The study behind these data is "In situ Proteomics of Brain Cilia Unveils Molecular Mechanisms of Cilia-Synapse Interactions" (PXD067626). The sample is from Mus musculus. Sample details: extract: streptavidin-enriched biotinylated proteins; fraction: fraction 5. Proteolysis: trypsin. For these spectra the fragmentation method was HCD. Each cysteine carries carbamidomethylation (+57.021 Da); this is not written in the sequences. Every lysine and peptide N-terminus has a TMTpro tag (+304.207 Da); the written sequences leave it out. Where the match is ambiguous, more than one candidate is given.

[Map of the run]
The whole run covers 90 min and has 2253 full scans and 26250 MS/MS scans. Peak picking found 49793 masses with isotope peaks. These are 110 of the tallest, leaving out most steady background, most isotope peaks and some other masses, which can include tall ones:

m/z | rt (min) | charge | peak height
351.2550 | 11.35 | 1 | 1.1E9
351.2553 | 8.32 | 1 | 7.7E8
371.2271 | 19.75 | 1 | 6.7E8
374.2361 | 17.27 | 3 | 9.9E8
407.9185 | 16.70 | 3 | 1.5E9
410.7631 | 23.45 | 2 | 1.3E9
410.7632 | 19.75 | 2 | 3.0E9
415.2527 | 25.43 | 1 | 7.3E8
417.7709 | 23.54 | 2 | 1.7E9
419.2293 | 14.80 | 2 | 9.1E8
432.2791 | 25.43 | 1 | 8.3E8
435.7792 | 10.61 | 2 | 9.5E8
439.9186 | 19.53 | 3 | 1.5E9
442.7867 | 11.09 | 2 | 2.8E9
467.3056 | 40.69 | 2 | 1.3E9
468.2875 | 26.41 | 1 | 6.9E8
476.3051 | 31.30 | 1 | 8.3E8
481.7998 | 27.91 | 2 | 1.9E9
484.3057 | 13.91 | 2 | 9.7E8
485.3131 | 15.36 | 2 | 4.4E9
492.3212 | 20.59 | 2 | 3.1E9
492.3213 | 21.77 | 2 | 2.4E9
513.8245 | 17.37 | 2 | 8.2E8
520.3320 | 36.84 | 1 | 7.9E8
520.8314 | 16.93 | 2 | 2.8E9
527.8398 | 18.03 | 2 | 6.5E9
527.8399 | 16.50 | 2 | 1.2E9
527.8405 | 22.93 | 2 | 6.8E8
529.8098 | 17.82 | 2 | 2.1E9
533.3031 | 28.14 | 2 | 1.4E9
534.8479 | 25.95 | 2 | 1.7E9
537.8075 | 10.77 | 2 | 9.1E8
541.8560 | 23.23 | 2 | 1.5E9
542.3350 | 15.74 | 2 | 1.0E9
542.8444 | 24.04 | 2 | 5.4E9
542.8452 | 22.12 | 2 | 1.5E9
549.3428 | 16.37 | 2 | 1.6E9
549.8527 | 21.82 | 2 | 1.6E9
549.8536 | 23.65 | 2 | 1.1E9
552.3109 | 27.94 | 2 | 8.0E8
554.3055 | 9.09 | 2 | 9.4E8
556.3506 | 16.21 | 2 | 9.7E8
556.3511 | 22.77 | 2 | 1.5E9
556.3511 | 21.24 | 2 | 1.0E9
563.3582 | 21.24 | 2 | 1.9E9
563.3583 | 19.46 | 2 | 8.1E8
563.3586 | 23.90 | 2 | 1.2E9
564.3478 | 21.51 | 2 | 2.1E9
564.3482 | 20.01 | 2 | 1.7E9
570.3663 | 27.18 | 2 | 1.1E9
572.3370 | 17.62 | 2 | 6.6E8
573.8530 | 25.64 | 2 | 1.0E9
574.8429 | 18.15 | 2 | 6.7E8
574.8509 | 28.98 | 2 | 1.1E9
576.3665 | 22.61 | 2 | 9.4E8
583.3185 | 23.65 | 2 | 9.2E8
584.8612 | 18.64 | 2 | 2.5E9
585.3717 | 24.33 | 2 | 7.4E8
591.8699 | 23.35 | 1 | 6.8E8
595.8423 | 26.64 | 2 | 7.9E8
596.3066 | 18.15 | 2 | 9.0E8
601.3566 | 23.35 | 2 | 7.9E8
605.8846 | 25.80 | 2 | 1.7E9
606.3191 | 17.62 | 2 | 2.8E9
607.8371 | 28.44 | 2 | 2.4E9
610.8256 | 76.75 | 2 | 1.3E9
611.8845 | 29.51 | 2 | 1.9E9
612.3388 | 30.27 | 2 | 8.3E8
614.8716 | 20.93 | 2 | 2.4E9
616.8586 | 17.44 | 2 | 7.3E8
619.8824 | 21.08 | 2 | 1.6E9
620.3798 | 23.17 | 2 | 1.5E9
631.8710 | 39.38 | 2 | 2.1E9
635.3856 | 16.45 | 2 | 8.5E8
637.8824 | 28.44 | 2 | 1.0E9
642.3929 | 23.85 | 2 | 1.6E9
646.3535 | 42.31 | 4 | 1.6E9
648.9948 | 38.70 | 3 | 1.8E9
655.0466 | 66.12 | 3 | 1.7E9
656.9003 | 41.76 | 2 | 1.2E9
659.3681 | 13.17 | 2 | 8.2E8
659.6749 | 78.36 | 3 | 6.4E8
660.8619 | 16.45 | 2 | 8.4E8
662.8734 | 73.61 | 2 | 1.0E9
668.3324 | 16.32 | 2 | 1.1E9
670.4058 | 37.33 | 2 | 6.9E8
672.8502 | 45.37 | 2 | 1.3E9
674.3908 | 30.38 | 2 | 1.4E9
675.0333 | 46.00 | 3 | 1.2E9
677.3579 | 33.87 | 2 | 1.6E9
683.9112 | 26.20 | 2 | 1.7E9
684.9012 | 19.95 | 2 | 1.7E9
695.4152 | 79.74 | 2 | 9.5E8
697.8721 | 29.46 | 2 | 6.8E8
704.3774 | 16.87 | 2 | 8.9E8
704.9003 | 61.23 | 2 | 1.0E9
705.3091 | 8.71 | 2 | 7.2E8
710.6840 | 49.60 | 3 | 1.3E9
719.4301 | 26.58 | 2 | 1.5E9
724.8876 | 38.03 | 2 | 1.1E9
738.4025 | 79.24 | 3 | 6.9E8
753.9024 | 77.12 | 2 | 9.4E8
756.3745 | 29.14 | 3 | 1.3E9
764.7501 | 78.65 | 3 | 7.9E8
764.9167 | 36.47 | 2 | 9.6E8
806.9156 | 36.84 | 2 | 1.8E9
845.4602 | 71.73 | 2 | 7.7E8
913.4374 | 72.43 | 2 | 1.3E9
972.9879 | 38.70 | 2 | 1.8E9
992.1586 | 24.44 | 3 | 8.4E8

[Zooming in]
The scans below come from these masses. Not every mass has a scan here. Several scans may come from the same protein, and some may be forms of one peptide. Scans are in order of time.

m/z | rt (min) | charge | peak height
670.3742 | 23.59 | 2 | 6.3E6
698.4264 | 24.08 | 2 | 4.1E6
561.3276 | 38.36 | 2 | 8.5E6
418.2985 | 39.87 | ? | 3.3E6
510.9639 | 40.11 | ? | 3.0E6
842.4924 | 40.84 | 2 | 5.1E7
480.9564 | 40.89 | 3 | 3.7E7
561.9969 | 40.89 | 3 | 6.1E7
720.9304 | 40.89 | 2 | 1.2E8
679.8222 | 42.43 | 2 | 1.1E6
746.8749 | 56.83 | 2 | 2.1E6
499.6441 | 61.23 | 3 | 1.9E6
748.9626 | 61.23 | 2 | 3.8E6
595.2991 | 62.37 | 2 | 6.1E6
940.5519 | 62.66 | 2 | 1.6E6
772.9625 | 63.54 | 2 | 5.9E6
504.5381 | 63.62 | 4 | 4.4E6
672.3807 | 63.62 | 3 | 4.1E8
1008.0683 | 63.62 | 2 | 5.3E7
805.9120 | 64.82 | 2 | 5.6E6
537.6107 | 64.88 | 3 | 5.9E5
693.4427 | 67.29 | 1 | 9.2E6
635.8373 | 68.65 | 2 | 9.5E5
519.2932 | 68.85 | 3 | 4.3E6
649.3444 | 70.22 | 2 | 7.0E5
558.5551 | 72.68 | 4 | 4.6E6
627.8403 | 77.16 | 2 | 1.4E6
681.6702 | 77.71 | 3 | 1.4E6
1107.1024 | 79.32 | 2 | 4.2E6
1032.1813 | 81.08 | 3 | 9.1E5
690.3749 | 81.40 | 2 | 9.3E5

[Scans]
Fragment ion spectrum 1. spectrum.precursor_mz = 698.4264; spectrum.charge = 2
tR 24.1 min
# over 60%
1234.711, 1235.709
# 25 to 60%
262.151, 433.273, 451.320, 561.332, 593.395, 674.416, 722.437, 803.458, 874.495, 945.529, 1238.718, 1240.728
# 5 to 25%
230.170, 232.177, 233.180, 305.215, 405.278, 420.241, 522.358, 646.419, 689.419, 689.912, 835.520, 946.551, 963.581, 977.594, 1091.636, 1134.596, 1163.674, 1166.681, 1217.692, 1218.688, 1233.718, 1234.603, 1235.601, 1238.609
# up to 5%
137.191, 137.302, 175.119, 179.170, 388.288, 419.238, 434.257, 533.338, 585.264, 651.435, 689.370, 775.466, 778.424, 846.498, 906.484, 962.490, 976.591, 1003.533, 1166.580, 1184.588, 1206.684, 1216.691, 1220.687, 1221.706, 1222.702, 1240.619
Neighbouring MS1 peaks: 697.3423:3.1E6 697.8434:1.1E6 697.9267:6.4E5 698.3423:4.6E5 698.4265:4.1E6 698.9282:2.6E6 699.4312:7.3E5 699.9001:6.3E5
Identified fragments:
- 305.215: tag ion
- 405.278: a1
- 433.273: b1
- 451.320: y1
- 522.358: y2
- 533.338: a2
- 561.332: b2
- 593.395: y3
- 646.419: a3
- 674.416: b3
- 689.419: precursor-H2O^2+
- 689.912: precursor-NH3^2+
- 722.437: y4
- 775.466: a4
- 803.458: b4
- 835.520: y5
- 846.498: a5
- 874.495: b5
- 945.529: b6
- 946.551: y6-NH3
- 963.581: y6
Assignment: QQIEAAK (near certain)
Probably mixed in: EGSSIGAIDSR, charge 2, m/z 698.37; its peaks: y1 175.119, y2 262.151, b5 778.424, b7 906.484, y10 962.490, b9 1134.596

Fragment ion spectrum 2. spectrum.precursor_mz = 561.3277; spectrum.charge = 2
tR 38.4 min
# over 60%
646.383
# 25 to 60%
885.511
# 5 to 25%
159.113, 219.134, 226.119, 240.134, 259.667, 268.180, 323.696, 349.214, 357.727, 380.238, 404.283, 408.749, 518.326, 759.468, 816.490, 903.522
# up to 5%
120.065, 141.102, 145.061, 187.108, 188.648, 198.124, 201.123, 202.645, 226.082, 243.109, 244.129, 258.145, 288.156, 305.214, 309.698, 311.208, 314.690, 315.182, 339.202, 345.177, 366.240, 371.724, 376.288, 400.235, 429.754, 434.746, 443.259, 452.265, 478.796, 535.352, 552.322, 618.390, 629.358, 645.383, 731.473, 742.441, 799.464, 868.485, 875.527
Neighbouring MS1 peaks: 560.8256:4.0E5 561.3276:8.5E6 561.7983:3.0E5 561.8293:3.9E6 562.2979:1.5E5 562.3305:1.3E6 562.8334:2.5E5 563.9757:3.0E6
Identified fragments:
- 120.065: y1
- 145.061: int GS
- 159.113: int SV-CO
- 187.108: int SV
- 201.123: y2-H2O
- 219.134: y2
- 226.119: int GSV-H2O
- 240.134: int IGS-H2O
- 243.109: int NQ
- 244.129: int GSV
- 258.145: int IGS
- 288.156: y3-H2O
- 305.214: tag ion
- 345.177: y4-H2O
- 376.288: a1
- 404.283: b1
- 518.326: b2
- 552.322: precursor-H2O^2+
- 618.390: a3
- 629.358: b3-NH3
- 646.383: b3
- 731.473: a4
- 742.441: b4-NH3
- 759.468: b4
- 799.464: b5-NH3
- 816.490: b5
- 875.527: a6
- 885.511: b6-H2O
- 903.522: b6
Assignment: VNQIGSVT (near certain)

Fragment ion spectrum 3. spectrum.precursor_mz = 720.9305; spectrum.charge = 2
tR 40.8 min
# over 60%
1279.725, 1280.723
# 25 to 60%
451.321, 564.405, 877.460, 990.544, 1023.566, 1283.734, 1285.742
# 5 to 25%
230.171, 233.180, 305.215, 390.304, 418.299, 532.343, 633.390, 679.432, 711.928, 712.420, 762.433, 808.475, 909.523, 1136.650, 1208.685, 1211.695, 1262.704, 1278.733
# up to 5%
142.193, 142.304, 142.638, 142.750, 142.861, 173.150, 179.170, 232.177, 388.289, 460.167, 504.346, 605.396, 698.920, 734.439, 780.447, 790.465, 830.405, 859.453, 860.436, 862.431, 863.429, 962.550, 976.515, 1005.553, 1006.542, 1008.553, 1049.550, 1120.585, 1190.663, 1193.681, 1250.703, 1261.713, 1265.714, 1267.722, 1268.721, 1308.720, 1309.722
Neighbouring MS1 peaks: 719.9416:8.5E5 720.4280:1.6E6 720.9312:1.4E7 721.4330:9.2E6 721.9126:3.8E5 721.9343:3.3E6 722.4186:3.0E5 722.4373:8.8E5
Identified fragments:
- 305.215: tag ion
- 390.304: a1
- 418.299: b1
- 451.321: y1
- 460.167: int NTED
- 504.346: a2
- 532.343: b2
- 564.405: y2
- 605.396: a3
- 633.390: b3
- 679.432: y3
- 711.928: precursor-H2O^2+
- 712.420: precursor-NH3^2+
- 734.439: a4
- 762.433: b4
- 790.465: y4-H2O
- 808.475: y4
- 859.453: b5-H2O
- 860.436: b5-NH3
- 877.460: b5
- 909.523: y5
- 962.550: a6
- 990.544: b6
- 1005.553: y6-H2O
- 1006.542: y6-NH3
- 1023.566: y6
Assignment: LNTEDIK (near certain)

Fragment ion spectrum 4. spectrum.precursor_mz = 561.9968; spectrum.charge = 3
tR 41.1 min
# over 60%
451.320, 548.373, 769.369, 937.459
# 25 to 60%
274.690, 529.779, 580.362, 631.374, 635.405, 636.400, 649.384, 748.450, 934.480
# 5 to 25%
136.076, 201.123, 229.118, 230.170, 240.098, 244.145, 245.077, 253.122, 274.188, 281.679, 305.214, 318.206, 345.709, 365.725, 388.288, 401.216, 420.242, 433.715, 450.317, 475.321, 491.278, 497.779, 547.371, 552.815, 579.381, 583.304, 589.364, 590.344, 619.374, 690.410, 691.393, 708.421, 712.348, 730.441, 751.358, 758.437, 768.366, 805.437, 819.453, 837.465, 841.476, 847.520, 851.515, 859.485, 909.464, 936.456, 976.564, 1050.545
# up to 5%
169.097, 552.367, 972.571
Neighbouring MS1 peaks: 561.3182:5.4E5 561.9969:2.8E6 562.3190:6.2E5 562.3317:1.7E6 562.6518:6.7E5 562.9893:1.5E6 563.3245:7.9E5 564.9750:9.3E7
Identified fragments:
- 281.679: y2-H2O^2+
- 305.214: tag ion
- 345.709: y3-H2O^2+
- 451.320: y1
- 552.815: y7-H2O^2+
- 580.362: y2
- 631.374: b4-H2O
- 649.384: b4
- 690.410: y3-H2O
- 691.393: y3-NH3
- 708.421: y3
- 730.441: b5-H2O
- 748.450: b5
- 819.453: y4-H2O
- 837.465: y4
- 847.520: b6
- 976.564: b7
Assignment: SGISVVEQEK (near certain)

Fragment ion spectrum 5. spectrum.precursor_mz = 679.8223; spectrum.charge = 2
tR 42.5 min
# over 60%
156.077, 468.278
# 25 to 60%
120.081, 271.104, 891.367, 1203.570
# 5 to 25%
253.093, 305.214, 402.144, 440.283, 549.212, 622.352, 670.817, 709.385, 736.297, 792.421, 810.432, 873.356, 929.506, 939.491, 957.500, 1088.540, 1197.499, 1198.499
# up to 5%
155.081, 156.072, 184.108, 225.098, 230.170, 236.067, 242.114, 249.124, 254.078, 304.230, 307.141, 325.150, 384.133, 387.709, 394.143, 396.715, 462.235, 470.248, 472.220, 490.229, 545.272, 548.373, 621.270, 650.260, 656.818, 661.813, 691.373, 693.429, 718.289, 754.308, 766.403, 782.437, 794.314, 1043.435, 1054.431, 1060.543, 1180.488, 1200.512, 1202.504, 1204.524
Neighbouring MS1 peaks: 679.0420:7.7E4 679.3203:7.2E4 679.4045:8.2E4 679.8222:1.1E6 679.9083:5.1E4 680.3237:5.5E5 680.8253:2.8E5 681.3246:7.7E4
Identified fragments:
- 120.081: Imm-F
- 155.081: int PG
- 156.077: y1
- 242.114: int PGS
- 249.124: int TF
- 253.093: y2-H2O
- 271.104: y2
- 305.214: tag ion
- 384.133: y3-H2O
- 394.143: int FMD
- 402.144: y3
- 440.283: a1
- 468.278: b1
- 490.229: int PGSTF
- 549.212: y4
- 621.270: int PGSTFM
- 622.352: b3
- 650.260: y5
- 670.817: precursor-H2O^2+
- 691.373: b4-H2O
- 709.385: b4
- 782.437: a5
- 792.421: b5-H2O
- 794.314: y7
- 810.432: b5
- 873.356: y8-H2O
- 891.367: y8
- 929.506: a6
- 939.491: b6-H2O
- 957.500: b6
- 1060.543: a7
- 1088.540: b7
- 1203.570: b8
Assignment: YPGSTFMDH (near certain)

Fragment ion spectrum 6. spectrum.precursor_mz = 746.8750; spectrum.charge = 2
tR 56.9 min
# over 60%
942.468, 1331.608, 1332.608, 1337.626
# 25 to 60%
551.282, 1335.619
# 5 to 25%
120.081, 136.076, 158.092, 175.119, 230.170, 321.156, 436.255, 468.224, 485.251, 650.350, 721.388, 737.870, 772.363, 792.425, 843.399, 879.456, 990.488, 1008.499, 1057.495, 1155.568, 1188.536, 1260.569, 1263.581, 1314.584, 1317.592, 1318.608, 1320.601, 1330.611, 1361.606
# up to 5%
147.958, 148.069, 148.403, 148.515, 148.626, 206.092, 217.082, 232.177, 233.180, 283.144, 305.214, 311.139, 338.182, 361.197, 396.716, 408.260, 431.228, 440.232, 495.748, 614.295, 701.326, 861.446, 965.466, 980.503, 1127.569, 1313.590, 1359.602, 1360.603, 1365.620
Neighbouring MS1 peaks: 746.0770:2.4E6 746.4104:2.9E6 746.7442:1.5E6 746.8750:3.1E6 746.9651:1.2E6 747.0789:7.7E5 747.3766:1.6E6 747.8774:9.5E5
Identified fragments:
- 120.081: Imm-F
- 136.076: Imm-Y
- 158.092: y1-NH3
- 175.119: y1
- 217.082: int SE
- 283.144: int FY-CO
- 305.214: tag ion
- 311.139: int FY
- 321.156: y2-NH3
- 338.182: y2
- 408.260: a1
- 436.255: b1
- 468.224: y3-NH3
- 485.251: y3
- 551.282: b2
- 614.295: y4
- 650.350: b3
- 701.326: y5
- 721.388: b4
- 737.870: precursor-H2O^2+
- 772.363: y6
- 792.425: b5
- 843.399: y7
- 861.446: b6-H2O
- 879.456: b6
- 942.468: y8
- 980.503: a7
- 990.488: b7-H2O
- 1008.499: b7
- 1057.495: y9
- 1127.569: a8
- 1155.568: b8
Assignment: MDVAASEFYR (near certain)

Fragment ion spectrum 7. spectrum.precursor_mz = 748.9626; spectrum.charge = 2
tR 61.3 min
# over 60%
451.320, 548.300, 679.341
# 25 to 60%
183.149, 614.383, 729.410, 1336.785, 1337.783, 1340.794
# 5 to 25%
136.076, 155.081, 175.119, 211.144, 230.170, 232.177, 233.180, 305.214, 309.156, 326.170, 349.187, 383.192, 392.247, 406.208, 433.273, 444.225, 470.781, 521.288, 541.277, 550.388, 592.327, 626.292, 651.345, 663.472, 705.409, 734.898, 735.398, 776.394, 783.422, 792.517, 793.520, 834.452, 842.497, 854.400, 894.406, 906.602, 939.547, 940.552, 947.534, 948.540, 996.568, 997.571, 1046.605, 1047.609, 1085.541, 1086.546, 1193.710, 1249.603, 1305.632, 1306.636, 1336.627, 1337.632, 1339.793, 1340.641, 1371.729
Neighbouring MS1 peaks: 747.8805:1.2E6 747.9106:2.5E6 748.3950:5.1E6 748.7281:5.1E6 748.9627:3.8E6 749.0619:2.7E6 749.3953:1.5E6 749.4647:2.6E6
Identified fragments:
- 305.214: tag ion
- 392.247: b1
- 451.320: y1
- 521.288: b2
- 550.388: y2
- 592.327: b3
- 663.472: y3
- 705.409: b4
- 792.517: y4
- 793.520: y4 13C
- 834.452: b5
- 947.534: b6
- 1046.605: b7
Assignment: SEALELVK (near certain)

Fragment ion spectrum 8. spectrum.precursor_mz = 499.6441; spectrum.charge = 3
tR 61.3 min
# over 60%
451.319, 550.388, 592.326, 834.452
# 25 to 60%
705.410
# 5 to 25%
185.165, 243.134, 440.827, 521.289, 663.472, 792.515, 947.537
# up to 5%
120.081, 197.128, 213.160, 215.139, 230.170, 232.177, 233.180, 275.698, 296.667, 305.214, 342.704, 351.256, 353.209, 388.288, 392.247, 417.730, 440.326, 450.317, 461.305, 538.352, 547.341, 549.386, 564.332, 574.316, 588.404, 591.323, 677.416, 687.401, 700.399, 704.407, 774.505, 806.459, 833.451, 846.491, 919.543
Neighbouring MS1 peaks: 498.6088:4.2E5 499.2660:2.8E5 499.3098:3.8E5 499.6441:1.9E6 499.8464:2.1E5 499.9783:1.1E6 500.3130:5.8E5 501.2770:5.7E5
The same neutral mass as scan 7, at another charge and at about the same time. Shared peaks include scan 7's b3, b4, b5, b6, y1, y2, y3 and y4.
Identified fragments:
- 185.165: int LV-CO
- 213.160: int LV
- 215.139: int LE-CO
- 243.134: int LE
- 275.698: y2^2+
- 305.214: tag ion
- 392.247: b1
- 451.319: y1
- 521.289: b2
- 550.388: y2
- 564.332: a3
- 574.316: b3-H2O
- 592.326: b3
- 663.472: y3
- 677.416: a4
- 687.401: b4-H2O
- 705.410: b4
- 774.505: y4-H2O
- 792.515: y4
- 806.459: a5
- 834.452: b5
- 919.543: a6
- 947.537: b6
Assignment: SEALELVK (near certain)

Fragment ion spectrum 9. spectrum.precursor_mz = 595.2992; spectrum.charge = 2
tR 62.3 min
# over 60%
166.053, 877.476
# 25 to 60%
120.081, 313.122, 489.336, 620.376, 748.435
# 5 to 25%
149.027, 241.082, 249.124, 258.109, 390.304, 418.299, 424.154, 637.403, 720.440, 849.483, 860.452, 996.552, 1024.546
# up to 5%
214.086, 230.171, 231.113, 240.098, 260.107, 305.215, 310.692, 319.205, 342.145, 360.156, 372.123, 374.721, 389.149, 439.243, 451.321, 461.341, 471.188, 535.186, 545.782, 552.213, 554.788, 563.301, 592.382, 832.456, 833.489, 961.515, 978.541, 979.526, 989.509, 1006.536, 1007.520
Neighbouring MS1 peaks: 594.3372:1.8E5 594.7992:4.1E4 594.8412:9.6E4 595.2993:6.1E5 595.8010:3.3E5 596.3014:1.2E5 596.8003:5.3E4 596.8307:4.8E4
Identified fragments:
- 120.081: Imm-F
- 166.053: y1
- 240.098: int QE-H2O
- 249.124: y2-CH4SO
- 258.109: int QE
- 260.107: int MQ
- 305.215: tag ion
- 313.122: y2
- 389.149: int MQE
- 390.304: a1
- 418.299: b1
- 424.154: y3-H2O
- 461.341: a2
- 489.336: b2
- 552.213: y4-H2O
- 563.301: precursor-CH4SO^2+
- 592.382: a3
- 620.376: b3
- 720.440: a4
- 748.435: b4
- 849.483: a5
- 860.452: b5-NH3
- 877.476: b5
- 996.552: a6
- 1006.536: b6-H2O
- 1007.520: b6-NH3
- 1024.546: b6
Assignment: LAMQEFM[+15.9949] (near certain)

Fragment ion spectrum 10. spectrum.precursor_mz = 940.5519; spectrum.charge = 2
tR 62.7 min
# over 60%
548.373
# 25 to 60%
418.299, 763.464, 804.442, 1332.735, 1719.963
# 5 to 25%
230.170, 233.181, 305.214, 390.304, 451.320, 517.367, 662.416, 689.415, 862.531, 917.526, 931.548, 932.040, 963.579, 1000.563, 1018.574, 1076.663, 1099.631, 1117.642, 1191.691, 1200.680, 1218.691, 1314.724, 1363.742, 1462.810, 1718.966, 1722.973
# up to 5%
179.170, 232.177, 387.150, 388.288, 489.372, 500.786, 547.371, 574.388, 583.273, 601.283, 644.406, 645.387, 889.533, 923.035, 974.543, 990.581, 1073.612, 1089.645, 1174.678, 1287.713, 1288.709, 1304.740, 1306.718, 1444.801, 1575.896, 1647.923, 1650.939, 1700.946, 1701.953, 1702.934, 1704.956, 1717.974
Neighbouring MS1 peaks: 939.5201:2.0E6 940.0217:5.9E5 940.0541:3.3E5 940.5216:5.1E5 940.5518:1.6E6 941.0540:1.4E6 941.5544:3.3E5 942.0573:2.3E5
Identified fragments:
- 305.214: tag ion
- 387.150: int VGDD
- 390.304: a1
- 418.299: b1
- 451.320: y1
- 489.372: a2
- 517.367: b2
- 548.373: y2
- 574.388: b3
- 644.406: y3-H2O
- 645.387: y3-NH3
- 662.416: y3
- 689.415: b4
- 763.464: y4
- 804.442: b5
- 862.531: y5
- 889.533: a6
- 917.526: b6
- 931.548: precursor-H2O^2+
- 932.040: precursor-NH3^2+
- 963.579: y6
- 990.581: a7
- 1000.563: b7-H2O
- 1018.574: b7
- 1076.663: y7
- 1089.645: a8
- 1099.631: b8-H2O
- 1117.642: b8
- 1191.691: y8
- 1200.680: b9-H2O
- 1218.691: b9
- 1288.709: y9-H2O
- 1304.740: a10
- 1306.718: y9
- 1314.724: b10-H2O
- 1332.735: b10
- 1363.742: y10
- 1444.801: y11-H2O
- 1462.810: y11
Assignment: IVGDDLTVTNPK (near certain)

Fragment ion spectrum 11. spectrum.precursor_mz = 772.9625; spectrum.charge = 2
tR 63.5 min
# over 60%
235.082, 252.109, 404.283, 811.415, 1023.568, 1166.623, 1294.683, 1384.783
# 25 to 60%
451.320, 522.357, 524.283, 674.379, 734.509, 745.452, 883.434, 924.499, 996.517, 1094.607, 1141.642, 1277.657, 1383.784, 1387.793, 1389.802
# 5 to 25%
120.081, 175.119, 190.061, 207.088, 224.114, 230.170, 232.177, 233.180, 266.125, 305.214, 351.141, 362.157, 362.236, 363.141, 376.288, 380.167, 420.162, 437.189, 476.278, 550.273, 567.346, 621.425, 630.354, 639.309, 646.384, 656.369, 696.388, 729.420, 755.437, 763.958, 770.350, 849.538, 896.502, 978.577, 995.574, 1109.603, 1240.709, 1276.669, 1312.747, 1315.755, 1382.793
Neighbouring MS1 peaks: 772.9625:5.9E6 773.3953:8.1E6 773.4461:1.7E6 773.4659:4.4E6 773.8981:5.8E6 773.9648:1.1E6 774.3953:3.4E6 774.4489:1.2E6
Identified fragments:
- 305.214: tag ion
- 376.288: a1
- 404.283: b1
- 451.320: y1
- 522.357: y2
- 567.346: b2
- 621.425: y3
- 696.388: b3
- 734.509: y4
- 763.958: precursor-H2O^2+
- 811.415: b4
- 849.538: y5
- 896.502: a5
- 924.499: b5
- 978.577: y6
- 995.574: a6
- 1023.568: b6
- 1094.607: b7
- 1141.642: y7
Assignment: VYEDLVAK (near certain)

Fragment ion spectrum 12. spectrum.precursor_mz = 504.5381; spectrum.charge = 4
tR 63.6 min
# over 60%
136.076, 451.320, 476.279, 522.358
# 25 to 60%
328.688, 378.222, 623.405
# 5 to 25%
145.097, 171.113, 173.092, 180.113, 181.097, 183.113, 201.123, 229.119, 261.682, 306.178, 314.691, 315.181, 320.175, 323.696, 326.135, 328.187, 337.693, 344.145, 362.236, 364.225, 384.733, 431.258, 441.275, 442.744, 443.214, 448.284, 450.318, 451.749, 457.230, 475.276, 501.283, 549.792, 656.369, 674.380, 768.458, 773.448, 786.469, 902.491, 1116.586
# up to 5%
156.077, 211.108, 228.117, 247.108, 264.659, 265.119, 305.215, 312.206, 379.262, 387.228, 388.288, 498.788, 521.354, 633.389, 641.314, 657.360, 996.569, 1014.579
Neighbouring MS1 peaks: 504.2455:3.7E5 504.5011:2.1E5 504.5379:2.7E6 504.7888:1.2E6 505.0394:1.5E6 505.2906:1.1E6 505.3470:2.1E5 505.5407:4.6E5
Identified fragments:
- 136.076: Imm-Y
- 145.097: int TA-CO
- 173.092: int TA
- 183.113: int TV-H2O
- 201.123: int TV
- 211.108: int VE-H2O
- 229.119: int VE
- 247.108: int YT-H2O
- 261.682: y2^2+
- 265.119: int YT
- 305.215: tag ion
- 312.206: y3^2+
- 326.135: int EVD-H2O
- 328.187: int VEV
- 344.145: int EVD
- 362.236: b1
- 384.733: y4-H2O^2+
- 441.275: y5-H2O^2+
- 443.214: int VEVD
- 448.284: a2
- 451.320: y1
- 457.230: int EVDL
- 476.279: b2
- 498.788: y6-H2O^2+
- 522.358: y2
- 623.405: y3
- 641.314: int PTVEVD
- 656.369: b4-H2O
- 674.380: b4
- 768.458: y4-H2O
- 773.448: b5
- 786.469: y4
- 902.491: b6
- 996.569: y6-H2O
- 1014.579: y6
- 1116.586: b8
Assignment: GNPTVEVDLYTAK (near certain)

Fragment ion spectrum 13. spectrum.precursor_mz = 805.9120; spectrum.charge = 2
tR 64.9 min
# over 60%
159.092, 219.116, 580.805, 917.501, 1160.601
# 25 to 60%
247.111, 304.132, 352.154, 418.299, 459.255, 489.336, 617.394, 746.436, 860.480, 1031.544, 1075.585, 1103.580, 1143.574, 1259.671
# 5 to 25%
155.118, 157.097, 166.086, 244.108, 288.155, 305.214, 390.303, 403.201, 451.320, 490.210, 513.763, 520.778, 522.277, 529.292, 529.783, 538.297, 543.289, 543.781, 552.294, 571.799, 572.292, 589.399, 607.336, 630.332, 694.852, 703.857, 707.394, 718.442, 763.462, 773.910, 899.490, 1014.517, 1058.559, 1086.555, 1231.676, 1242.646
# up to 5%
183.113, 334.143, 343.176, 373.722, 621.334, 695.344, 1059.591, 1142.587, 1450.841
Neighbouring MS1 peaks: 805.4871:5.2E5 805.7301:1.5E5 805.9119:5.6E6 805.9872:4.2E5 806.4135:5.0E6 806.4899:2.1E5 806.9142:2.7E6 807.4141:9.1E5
Identified fragments:
- 157.097: int GV
- 159.092: Imm-W
- 219.116: int VM[+15.9949]-CO
- 244.108: int GW
- 247.111: int VM[+15.9949]
- 288.155: y3-CH4SO
- 304.132: int GVM[+15.9949]
- 305.214: tag ion
- 334.143: y3-H2O
- 343.176: int WGV
- 352.154: y3
- 390.303: a1
- 403.201: int GVM[+15.9949]V
- 418.299: b1
- 489.336: b2
- 490.210: int WGVM[+15.9949]
- 589.399: a3
- 617.394: b3
- 718.442: a4
- 746.436: b4
- 773.910: precursor-CH4SO^2+
- 860.480: b5
- 899.490: b6-H2O
- 917.501: b6
- 1075.585: a7
- 1086.555: b7-NH3
- 1103.580: b7
- 1142.587: b8-H2O
- 1143.574: b8-NH3
- 1160.601: b8
- 1231.676: a9
- 1242.646: b9-NH3
- 1259.671: b9
Assignment: LAQENGWGVM[+15.9949]VS (near certain)

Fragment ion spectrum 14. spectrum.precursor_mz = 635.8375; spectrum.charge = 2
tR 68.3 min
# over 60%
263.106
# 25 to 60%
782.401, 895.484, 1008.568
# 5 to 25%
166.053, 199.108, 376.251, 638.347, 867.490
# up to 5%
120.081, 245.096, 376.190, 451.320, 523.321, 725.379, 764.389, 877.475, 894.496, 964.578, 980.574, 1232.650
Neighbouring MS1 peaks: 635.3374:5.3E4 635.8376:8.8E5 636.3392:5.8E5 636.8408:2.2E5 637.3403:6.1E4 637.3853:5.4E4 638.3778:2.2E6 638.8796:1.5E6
Identified fragments:
- 120.081: Imm-F
- 166.053: y1
- 199.108: y2-CH4SO
- 245.096: y2-H2O
- 263.106: y2
- 376.190: y3
- 376.251: b1
- 523.321: b2
- 638.347: b3
- 725.379: b4
- 764.389: b5-H2O
- 782.401: b5
- 867.490: a6
- 877.475: b6-H2O
- 895.484: b6
- 980.574: a7
- 1008.568: b7
Assignment: AFDSGIIPM[+15.9949] (near certain)

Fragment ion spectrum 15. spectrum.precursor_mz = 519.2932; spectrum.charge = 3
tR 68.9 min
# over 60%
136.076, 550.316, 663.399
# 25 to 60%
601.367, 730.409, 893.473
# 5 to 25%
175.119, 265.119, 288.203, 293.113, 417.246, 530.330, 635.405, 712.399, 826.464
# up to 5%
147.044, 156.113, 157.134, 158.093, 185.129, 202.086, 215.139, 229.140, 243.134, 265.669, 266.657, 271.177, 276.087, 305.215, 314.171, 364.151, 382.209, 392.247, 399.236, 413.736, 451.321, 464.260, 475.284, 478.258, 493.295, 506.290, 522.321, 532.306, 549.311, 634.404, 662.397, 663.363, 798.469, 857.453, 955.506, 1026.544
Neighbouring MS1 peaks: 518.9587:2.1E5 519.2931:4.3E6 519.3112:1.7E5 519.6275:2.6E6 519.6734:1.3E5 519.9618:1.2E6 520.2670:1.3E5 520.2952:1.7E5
Identified fragments:
- 136.076: Imm-Y
- 157.134: int AL-CO
- 158.093: y1-NH3
- 175.119: y1
- 185.129: int AL
- 215.139: int LE-CO
- 243.134: int LE
- 265.119: int YE-CO
- 265.669: y4^2+
- 271.177: y2-NH3
- 288.203: y2
- 293.113: int YE
- 305.215: tag ion
- 314.171: int EAL
- 364.151: int YEA
- 392.247: b1
- 399.236: y3-H2O
- 417.246: y3
- 475.284: b2-H2O
- 493.295: b2
- 522.321: a3
- 530.330: y4
- 532.306: b3-H2O
- 550.316: b3
- 601.367: y5
- 635.405: a4
- 663.399: b4
- 712.399: y6-H2O
- 730.409: y6
- 798.469: a5
- 826.464: b5
- 893.473: y7
- 955.506: b6
- 1026.544: b7
Assignment: STGIYEALELR (near certain)

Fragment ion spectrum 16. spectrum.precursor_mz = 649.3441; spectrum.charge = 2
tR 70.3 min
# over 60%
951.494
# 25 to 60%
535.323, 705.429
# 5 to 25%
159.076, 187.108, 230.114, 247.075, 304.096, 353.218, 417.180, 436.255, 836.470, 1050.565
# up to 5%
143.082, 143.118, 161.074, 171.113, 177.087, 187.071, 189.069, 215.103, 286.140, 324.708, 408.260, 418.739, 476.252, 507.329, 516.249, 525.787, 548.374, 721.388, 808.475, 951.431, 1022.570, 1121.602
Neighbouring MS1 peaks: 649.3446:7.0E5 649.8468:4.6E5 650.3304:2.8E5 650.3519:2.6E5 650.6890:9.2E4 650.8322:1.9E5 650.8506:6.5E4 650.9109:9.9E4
Identified fragments:
- 143.082: int AA
- 143.118: int IG-CO
- 159.076: y2-H2O
- 161.074: int GM-CO
- 171.113: int IG
- 177.087: y2
- 187.108: int DV-CO
- 189.069: int GM
- 215.103: int DV
- 230.114: y3-H2O
- 247.075: int MD
- 286.140: int DVA
- 304.096: int GMD
- 408.260: a1
- 417.180: int IGMD
- 436.255: b1
- 507.329: a2
- 535.323: b2
- 705.429: b4
- 808.475: a5
- 836.470: b5
- 951.494: b6
- 1022.570: a7
- 1050.565: b7
- 1121.602: b8
Assignment: MVIGMDVAAS (near certain)

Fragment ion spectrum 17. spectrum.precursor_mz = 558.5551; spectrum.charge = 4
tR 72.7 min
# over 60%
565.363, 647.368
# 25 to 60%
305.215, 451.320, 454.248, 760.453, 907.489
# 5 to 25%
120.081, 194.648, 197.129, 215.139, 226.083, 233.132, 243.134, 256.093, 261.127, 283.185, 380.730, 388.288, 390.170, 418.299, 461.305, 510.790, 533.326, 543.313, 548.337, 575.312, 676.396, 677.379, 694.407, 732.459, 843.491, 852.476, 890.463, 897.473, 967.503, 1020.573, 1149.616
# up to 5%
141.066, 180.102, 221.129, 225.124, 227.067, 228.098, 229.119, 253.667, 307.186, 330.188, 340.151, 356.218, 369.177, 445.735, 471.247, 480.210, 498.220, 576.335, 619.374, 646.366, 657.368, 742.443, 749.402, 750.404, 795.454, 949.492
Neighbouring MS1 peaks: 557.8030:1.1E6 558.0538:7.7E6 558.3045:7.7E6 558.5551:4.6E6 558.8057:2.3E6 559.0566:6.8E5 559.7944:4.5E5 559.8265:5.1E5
Identified fragments:
- 215.139: int LE-CO
- 225.124: int LE-H2O
- 229.119: int LD
- 233.132: int LM[+15.9949]-CO
- 243.134: int LE
- 261.127: int LM[+15.9949]
- 283.185: y2^2+
- 305.215: tag ion
- 356.218: int LEL
- 390.170: int M[+15.9949]LE
- 418.299: b1
- 451.320: y1
- 471.247: int LELD
- 533.326: b2
- 548.337: y2-NH3
- 565.363: y2
- 619.374: a3
- 647.368: b3
- 676.396: y3-H2O
- 677.379: y3-NH3
- 694.407: y3
- 732.459: a4
- 742.443: b4-H2O
- 760.453: b4
- 795.454: y4
- 843.491: b5-CH4SO
- 852.476: y5
- 890.463: b5-NH3
- 907.489: b5
- 949.492: y6-H2O
- 967.503: y6
- 1020.573: b6
- 1149.616: b7
Assignment: LDNLM[+15.9949]LELDGTENK isolated at M+2 (near certain)

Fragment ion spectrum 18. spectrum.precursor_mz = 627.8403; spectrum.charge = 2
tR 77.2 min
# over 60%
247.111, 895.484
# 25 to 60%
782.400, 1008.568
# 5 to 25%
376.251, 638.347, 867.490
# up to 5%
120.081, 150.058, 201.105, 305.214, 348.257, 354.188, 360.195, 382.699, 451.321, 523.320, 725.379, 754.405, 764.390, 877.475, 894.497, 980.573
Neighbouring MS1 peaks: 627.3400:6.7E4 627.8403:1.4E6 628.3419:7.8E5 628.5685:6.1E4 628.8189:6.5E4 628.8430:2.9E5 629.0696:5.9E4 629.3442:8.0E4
Against scan 14, this peptide measures about 15.99 Da lighter. Shared peaks include that scan's b1, b2, b3, b4, b5, b6 and b7. Moved by the same mass: scan 14's y1 to 150.058, y2 to 247.111, y3 to 360.195.
Identified fragments:
- 120.081: Imm-F
- 150.058: y1
- 247.111: y2
- 305.214: tag ion
- 348.257: a1
- 360.195: y3
- 376.251: b1
- 523.320: b2
- 638.347: b3
- 725.379: b4
- 754.405: a5
- 764.390: b5-H2O
- 782.400: b5
- 867.490: a6
- 877.475: b6-H2O
- 895.484: b6
- 980.573: a7
- 1008.568: b7
Assignment: AFDSGIIPM (near certain)

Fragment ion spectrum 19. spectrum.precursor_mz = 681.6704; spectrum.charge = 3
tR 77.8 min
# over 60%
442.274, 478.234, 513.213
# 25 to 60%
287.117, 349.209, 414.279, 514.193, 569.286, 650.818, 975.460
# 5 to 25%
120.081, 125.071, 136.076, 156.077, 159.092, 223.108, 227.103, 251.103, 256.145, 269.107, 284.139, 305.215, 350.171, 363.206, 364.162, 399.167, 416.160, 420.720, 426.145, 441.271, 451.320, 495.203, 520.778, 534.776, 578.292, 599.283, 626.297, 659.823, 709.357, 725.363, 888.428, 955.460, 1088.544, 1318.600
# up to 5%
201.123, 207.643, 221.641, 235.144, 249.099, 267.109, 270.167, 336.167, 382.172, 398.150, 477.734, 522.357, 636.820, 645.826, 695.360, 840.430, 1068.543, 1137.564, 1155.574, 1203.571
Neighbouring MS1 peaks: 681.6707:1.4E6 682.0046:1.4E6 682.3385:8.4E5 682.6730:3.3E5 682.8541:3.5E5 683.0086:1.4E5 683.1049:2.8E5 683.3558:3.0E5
Identified fragments:
- 136.076: Imm-Y
- 159.092: Imm-W
- 201.123: int IS
- 221.641: b1^2+
- 223.108: int SY-CO
- 227.103: int PE
- 249.099: int EH-H2O
- 251.103: int SY
- 256.145: int PW-CO
- 267.109: int EH
- 269.107: y2-H2O
- 270.167: b2^2+
- 284.139: int PW
- 287.117: y2
- 305.215: tag ion
- 350.171: int SYV
- 363.206: b3^2+
- 364.162: int PEH
- 398.150: y3-H2O
- 399.167: int PWD
- 414.279: a1
- 416.160: y3
- 420.720: b4^2+
- 442.274: b1
- 478.234: b5^2+
- 495.203: y4-H2O
- 513.213: y4
- 514.193: int PWDD
- 534.776: b6^2+
- 569.286: b7-H2O^2+
- 578.292: b7^2+
- 626.297: y5
- 650.818: b8-H2O^2+
- 659.823: b8^2+
- 709.357: b9^2+
- 725.363: y6
- 840.430: b4
- 888.428: y7
- 955.460: b5
- 975.460: y8
- 1068.543: b6
- 1088.544: y9
- 1137.564: b7-H2O
- 1155.574: b7
- 1203.571: y10
- 1318.600: y11
Assignment: HPWDDISYVLPEHM (near certain)

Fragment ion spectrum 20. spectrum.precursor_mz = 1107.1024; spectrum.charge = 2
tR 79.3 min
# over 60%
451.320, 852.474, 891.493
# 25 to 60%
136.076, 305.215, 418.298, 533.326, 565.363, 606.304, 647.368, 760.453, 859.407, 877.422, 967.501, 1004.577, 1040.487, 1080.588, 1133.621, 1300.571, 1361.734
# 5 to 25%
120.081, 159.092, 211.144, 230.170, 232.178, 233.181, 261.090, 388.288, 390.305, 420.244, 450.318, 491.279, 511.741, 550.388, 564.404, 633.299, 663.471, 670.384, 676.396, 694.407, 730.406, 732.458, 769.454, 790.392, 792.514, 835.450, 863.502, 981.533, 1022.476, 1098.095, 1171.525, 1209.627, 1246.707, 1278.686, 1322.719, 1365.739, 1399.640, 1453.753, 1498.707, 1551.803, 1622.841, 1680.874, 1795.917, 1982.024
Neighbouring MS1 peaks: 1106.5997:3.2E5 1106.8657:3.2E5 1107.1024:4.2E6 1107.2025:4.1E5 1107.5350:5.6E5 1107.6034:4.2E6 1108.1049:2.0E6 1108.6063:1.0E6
Identified fragments:
- 305.215: tag ion
- 390.305: a1
- 418.298: b1
- 451.320: y1
- 533.326: b2
- 565.363: y2
- 647.368: b3
- 676.396: y3-H2O
- 694.407: y3
- 732.458: a4
- 760.453: b4
- 835.450: y5-NH3
- 852.474: y5
- 863.502: a5
- 891.493: b5
- 967.501: y6
- 1004.577: b6
- 1080.588: y7
- 1098.095: precursor-H2O^2+
- 1133.621: b7
- 1209.627: y8
- 1246.707: b8
- 1322.719: y9
- 1361.734: b9
- 1453.753: y10
- 1680.874: y12
- 1795.917: y13
Assignment: LDNLMLELDGTENK (near certain)

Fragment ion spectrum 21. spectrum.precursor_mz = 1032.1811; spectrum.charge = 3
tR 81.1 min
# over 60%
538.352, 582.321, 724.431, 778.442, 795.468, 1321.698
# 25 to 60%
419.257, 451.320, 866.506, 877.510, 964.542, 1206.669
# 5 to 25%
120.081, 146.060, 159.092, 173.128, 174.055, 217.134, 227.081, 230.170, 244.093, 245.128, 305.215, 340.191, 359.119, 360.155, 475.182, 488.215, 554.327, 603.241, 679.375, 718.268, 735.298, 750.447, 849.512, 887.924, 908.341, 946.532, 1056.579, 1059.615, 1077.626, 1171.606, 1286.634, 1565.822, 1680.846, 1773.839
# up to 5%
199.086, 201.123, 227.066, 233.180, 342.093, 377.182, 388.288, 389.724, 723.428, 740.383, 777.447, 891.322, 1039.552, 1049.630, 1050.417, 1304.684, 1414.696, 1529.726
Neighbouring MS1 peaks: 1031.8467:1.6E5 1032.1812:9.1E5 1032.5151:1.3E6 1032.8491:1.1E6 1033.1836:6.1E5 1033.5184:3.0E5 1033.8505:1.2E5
Identified fragments:
- 120.081: Imm-F
- 159.092: Imm-W
- 173.128: int SI-CO
- 201.123: int SI
- 217.134: int PF-CO
- 244.093: int DQ
- 245.128: int PF
- 305.215: tag ion
- 359.119: int DQD
- 360.155: int DPF
- 389.724: y4-NH3^2+
- 419.257: b1
- 451.320: y1
- 475.182: int DPFD
- 488.215: int PFDQ
- 538.352: y2
- 554.327: a2
- 582.321: b2
- 603.241: int PFDQD
- 679.375: b3
- 718.268: int PFDQDD
- 724.431: y3
- 750.447: a4
- 778.442: b4
- 795.468: y4
- 849.512: a5
- 866.506: y5
- 877.510: b5
- 946.532: b6-H2O
- 964.542: b6
- 1039.552: y6-NH3
- 1049.630: a7
- 1056.579: y6
- 1059.615: b7-H2O
- 1077.626: b7
- 1171.606: y7
- 1206.669: b8
- 1286.634: y8
- 1321.698: b9
- 1414.696: y9
- 1529.726: y10
- 1565.822: b11
- 1680.846: b12
- 1773.839: y12
Assignment: NYPVVSIEDPFDQDDW[+3.9949]AAWSK (very likely)

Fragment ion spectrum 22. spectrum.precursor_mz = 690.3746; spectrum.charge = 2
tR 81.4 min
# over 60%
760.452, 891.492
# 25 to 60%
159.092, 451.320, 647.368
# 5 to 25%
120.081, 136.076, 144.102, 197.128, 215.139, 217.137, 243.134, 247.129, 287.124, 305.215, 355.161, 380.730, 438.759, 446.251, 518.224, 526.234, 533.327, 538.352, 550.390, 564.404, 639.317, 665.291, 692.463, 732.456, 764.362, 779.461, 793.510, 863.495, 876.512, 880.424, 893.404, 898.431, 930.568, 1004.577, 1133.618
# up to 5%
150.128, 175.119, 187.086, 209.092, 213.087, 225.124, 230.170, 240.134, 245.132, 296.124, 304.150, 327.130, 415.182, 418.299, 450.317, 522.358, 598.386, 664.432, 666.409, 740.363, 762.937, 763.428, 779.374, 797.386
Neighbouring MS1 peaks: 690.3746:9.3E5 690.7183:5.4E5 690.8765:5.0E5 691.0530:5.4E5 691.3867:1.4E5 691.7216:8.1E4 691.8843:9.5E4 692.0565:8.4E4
Relative to scan 20, this peptide measures about 833.46 Da lighter. Recurring here: that scan's b1, b2, b3, b4, b5, b6 and b7. Moved by the same mass: scan 20's y7 to 247.129 (y2 here).
Identified fragments:
- 247.129: y2
- 305.215: tag ion
- 418.299: b1
- 533.327: b2
- 647.368: b3
- 732.456: a4
- 760.452: b4
- 863.495: a5
- 891.492: b5
- 1004.577: b6
- 1133.618: b7
Assignment: LDNLMLELD (near certain)

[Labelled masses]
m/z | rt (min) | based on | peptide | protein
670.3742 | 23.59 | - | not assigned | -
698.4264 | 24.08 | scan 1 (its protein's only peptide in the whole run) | QQIEAAK | Ankmy2 (rests on one peptide)
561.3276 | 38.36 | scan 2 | VNQIGSVT | Eno2 (or a close relative)
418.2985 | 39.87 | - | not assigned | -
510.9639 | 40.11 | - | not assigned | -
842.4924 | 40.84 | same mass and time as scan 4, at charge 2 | SGISVVEQEK | Eno2
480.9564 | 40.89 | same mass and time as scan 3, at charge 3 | LNTEDIK | Acly
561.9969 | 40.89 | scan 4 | SGISVVEQEK | Eno2
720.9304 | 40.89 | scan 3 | LNTEDIK | Acly
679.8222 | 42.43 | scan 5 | YPGSTFMDH | Acly
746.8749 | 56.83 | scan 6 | MDVAASEFYR | Eno2 (or a close relative)
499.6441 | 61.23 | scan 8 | SEALELVK | Eno2
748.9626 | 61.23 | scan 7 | SEALELVK | Eno2
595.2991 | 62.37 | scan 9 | LAMQEFM[+15.9949] | Eno2 (or a close relative)
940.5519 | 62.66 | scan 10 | IVGDDLTVTNPK | Eno2 (or a close relative)
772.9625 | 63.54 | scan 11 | VYEDLVAK | Acly
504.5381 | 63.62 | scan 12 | GNPTVEVDLYTAK | Eno2 (or a close relative)
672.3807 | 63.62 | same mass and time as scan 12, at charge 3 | GNPTVEVDLYTAK | Eno2 (or a close relative)
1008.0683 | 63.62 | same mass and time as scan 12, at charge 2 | GNPTVEVDLYTAK | Eno2 (or a close relative)
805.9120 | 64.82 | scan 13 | LAQENGWGVM[+15.9949]VS | Eno2
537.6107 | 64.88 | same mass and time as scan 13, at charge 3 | LAQENGWGVM[+15.9949]VS | Eno2
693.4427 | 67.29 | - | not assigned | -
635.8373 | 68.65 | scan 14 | AFDSGIIPM[+15.9949] | Acly
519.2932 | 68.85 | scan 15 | STGIYEALELR | Eno2 (or a close relative)
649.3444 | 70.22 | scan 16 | MVIGMDVAAS | Eno2
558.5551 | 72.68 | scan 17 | LDNLM[+15.9949]LELDGTENK isolated at M+2 | Eno2
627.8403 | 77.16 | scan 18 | AFDSGIIPM | Acly
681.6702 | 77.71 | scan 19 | HPWDDISYVLPEHM | Acly
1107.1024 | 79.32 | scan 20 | LDNLMLELDGTENK | Eno2
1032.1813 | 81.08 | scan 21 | NYPVVSIEDPFDQDDW[+3.9949]AAWSK | Eno2
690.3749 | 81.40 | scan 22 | LDNLMLELD | Eno2

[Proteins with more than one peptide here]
- Scans 2, 4, 6, 7, 8, 9, 10, 12, 13, 15, 16, 17, 20, 21 and 22: 13 peptides of Gamma-enolase (Eno2, P17183). These scans cover residues 16-28, 40-50, 80-103, 163-169, 221-228, 240-253, 286-306, 315-326, 344-351 and 359-370 of its 434 residues. 6 of the peptides could also come from a close relative.
- Scans 3, 5, 11, 14, 18 and 19: 5 peptides of ATP-citrate synthase (Acly, Q91V92). These scans cover residues 160-166, 682-690, 790-797, 939-947 and 1076-1089 of its 1091 residues.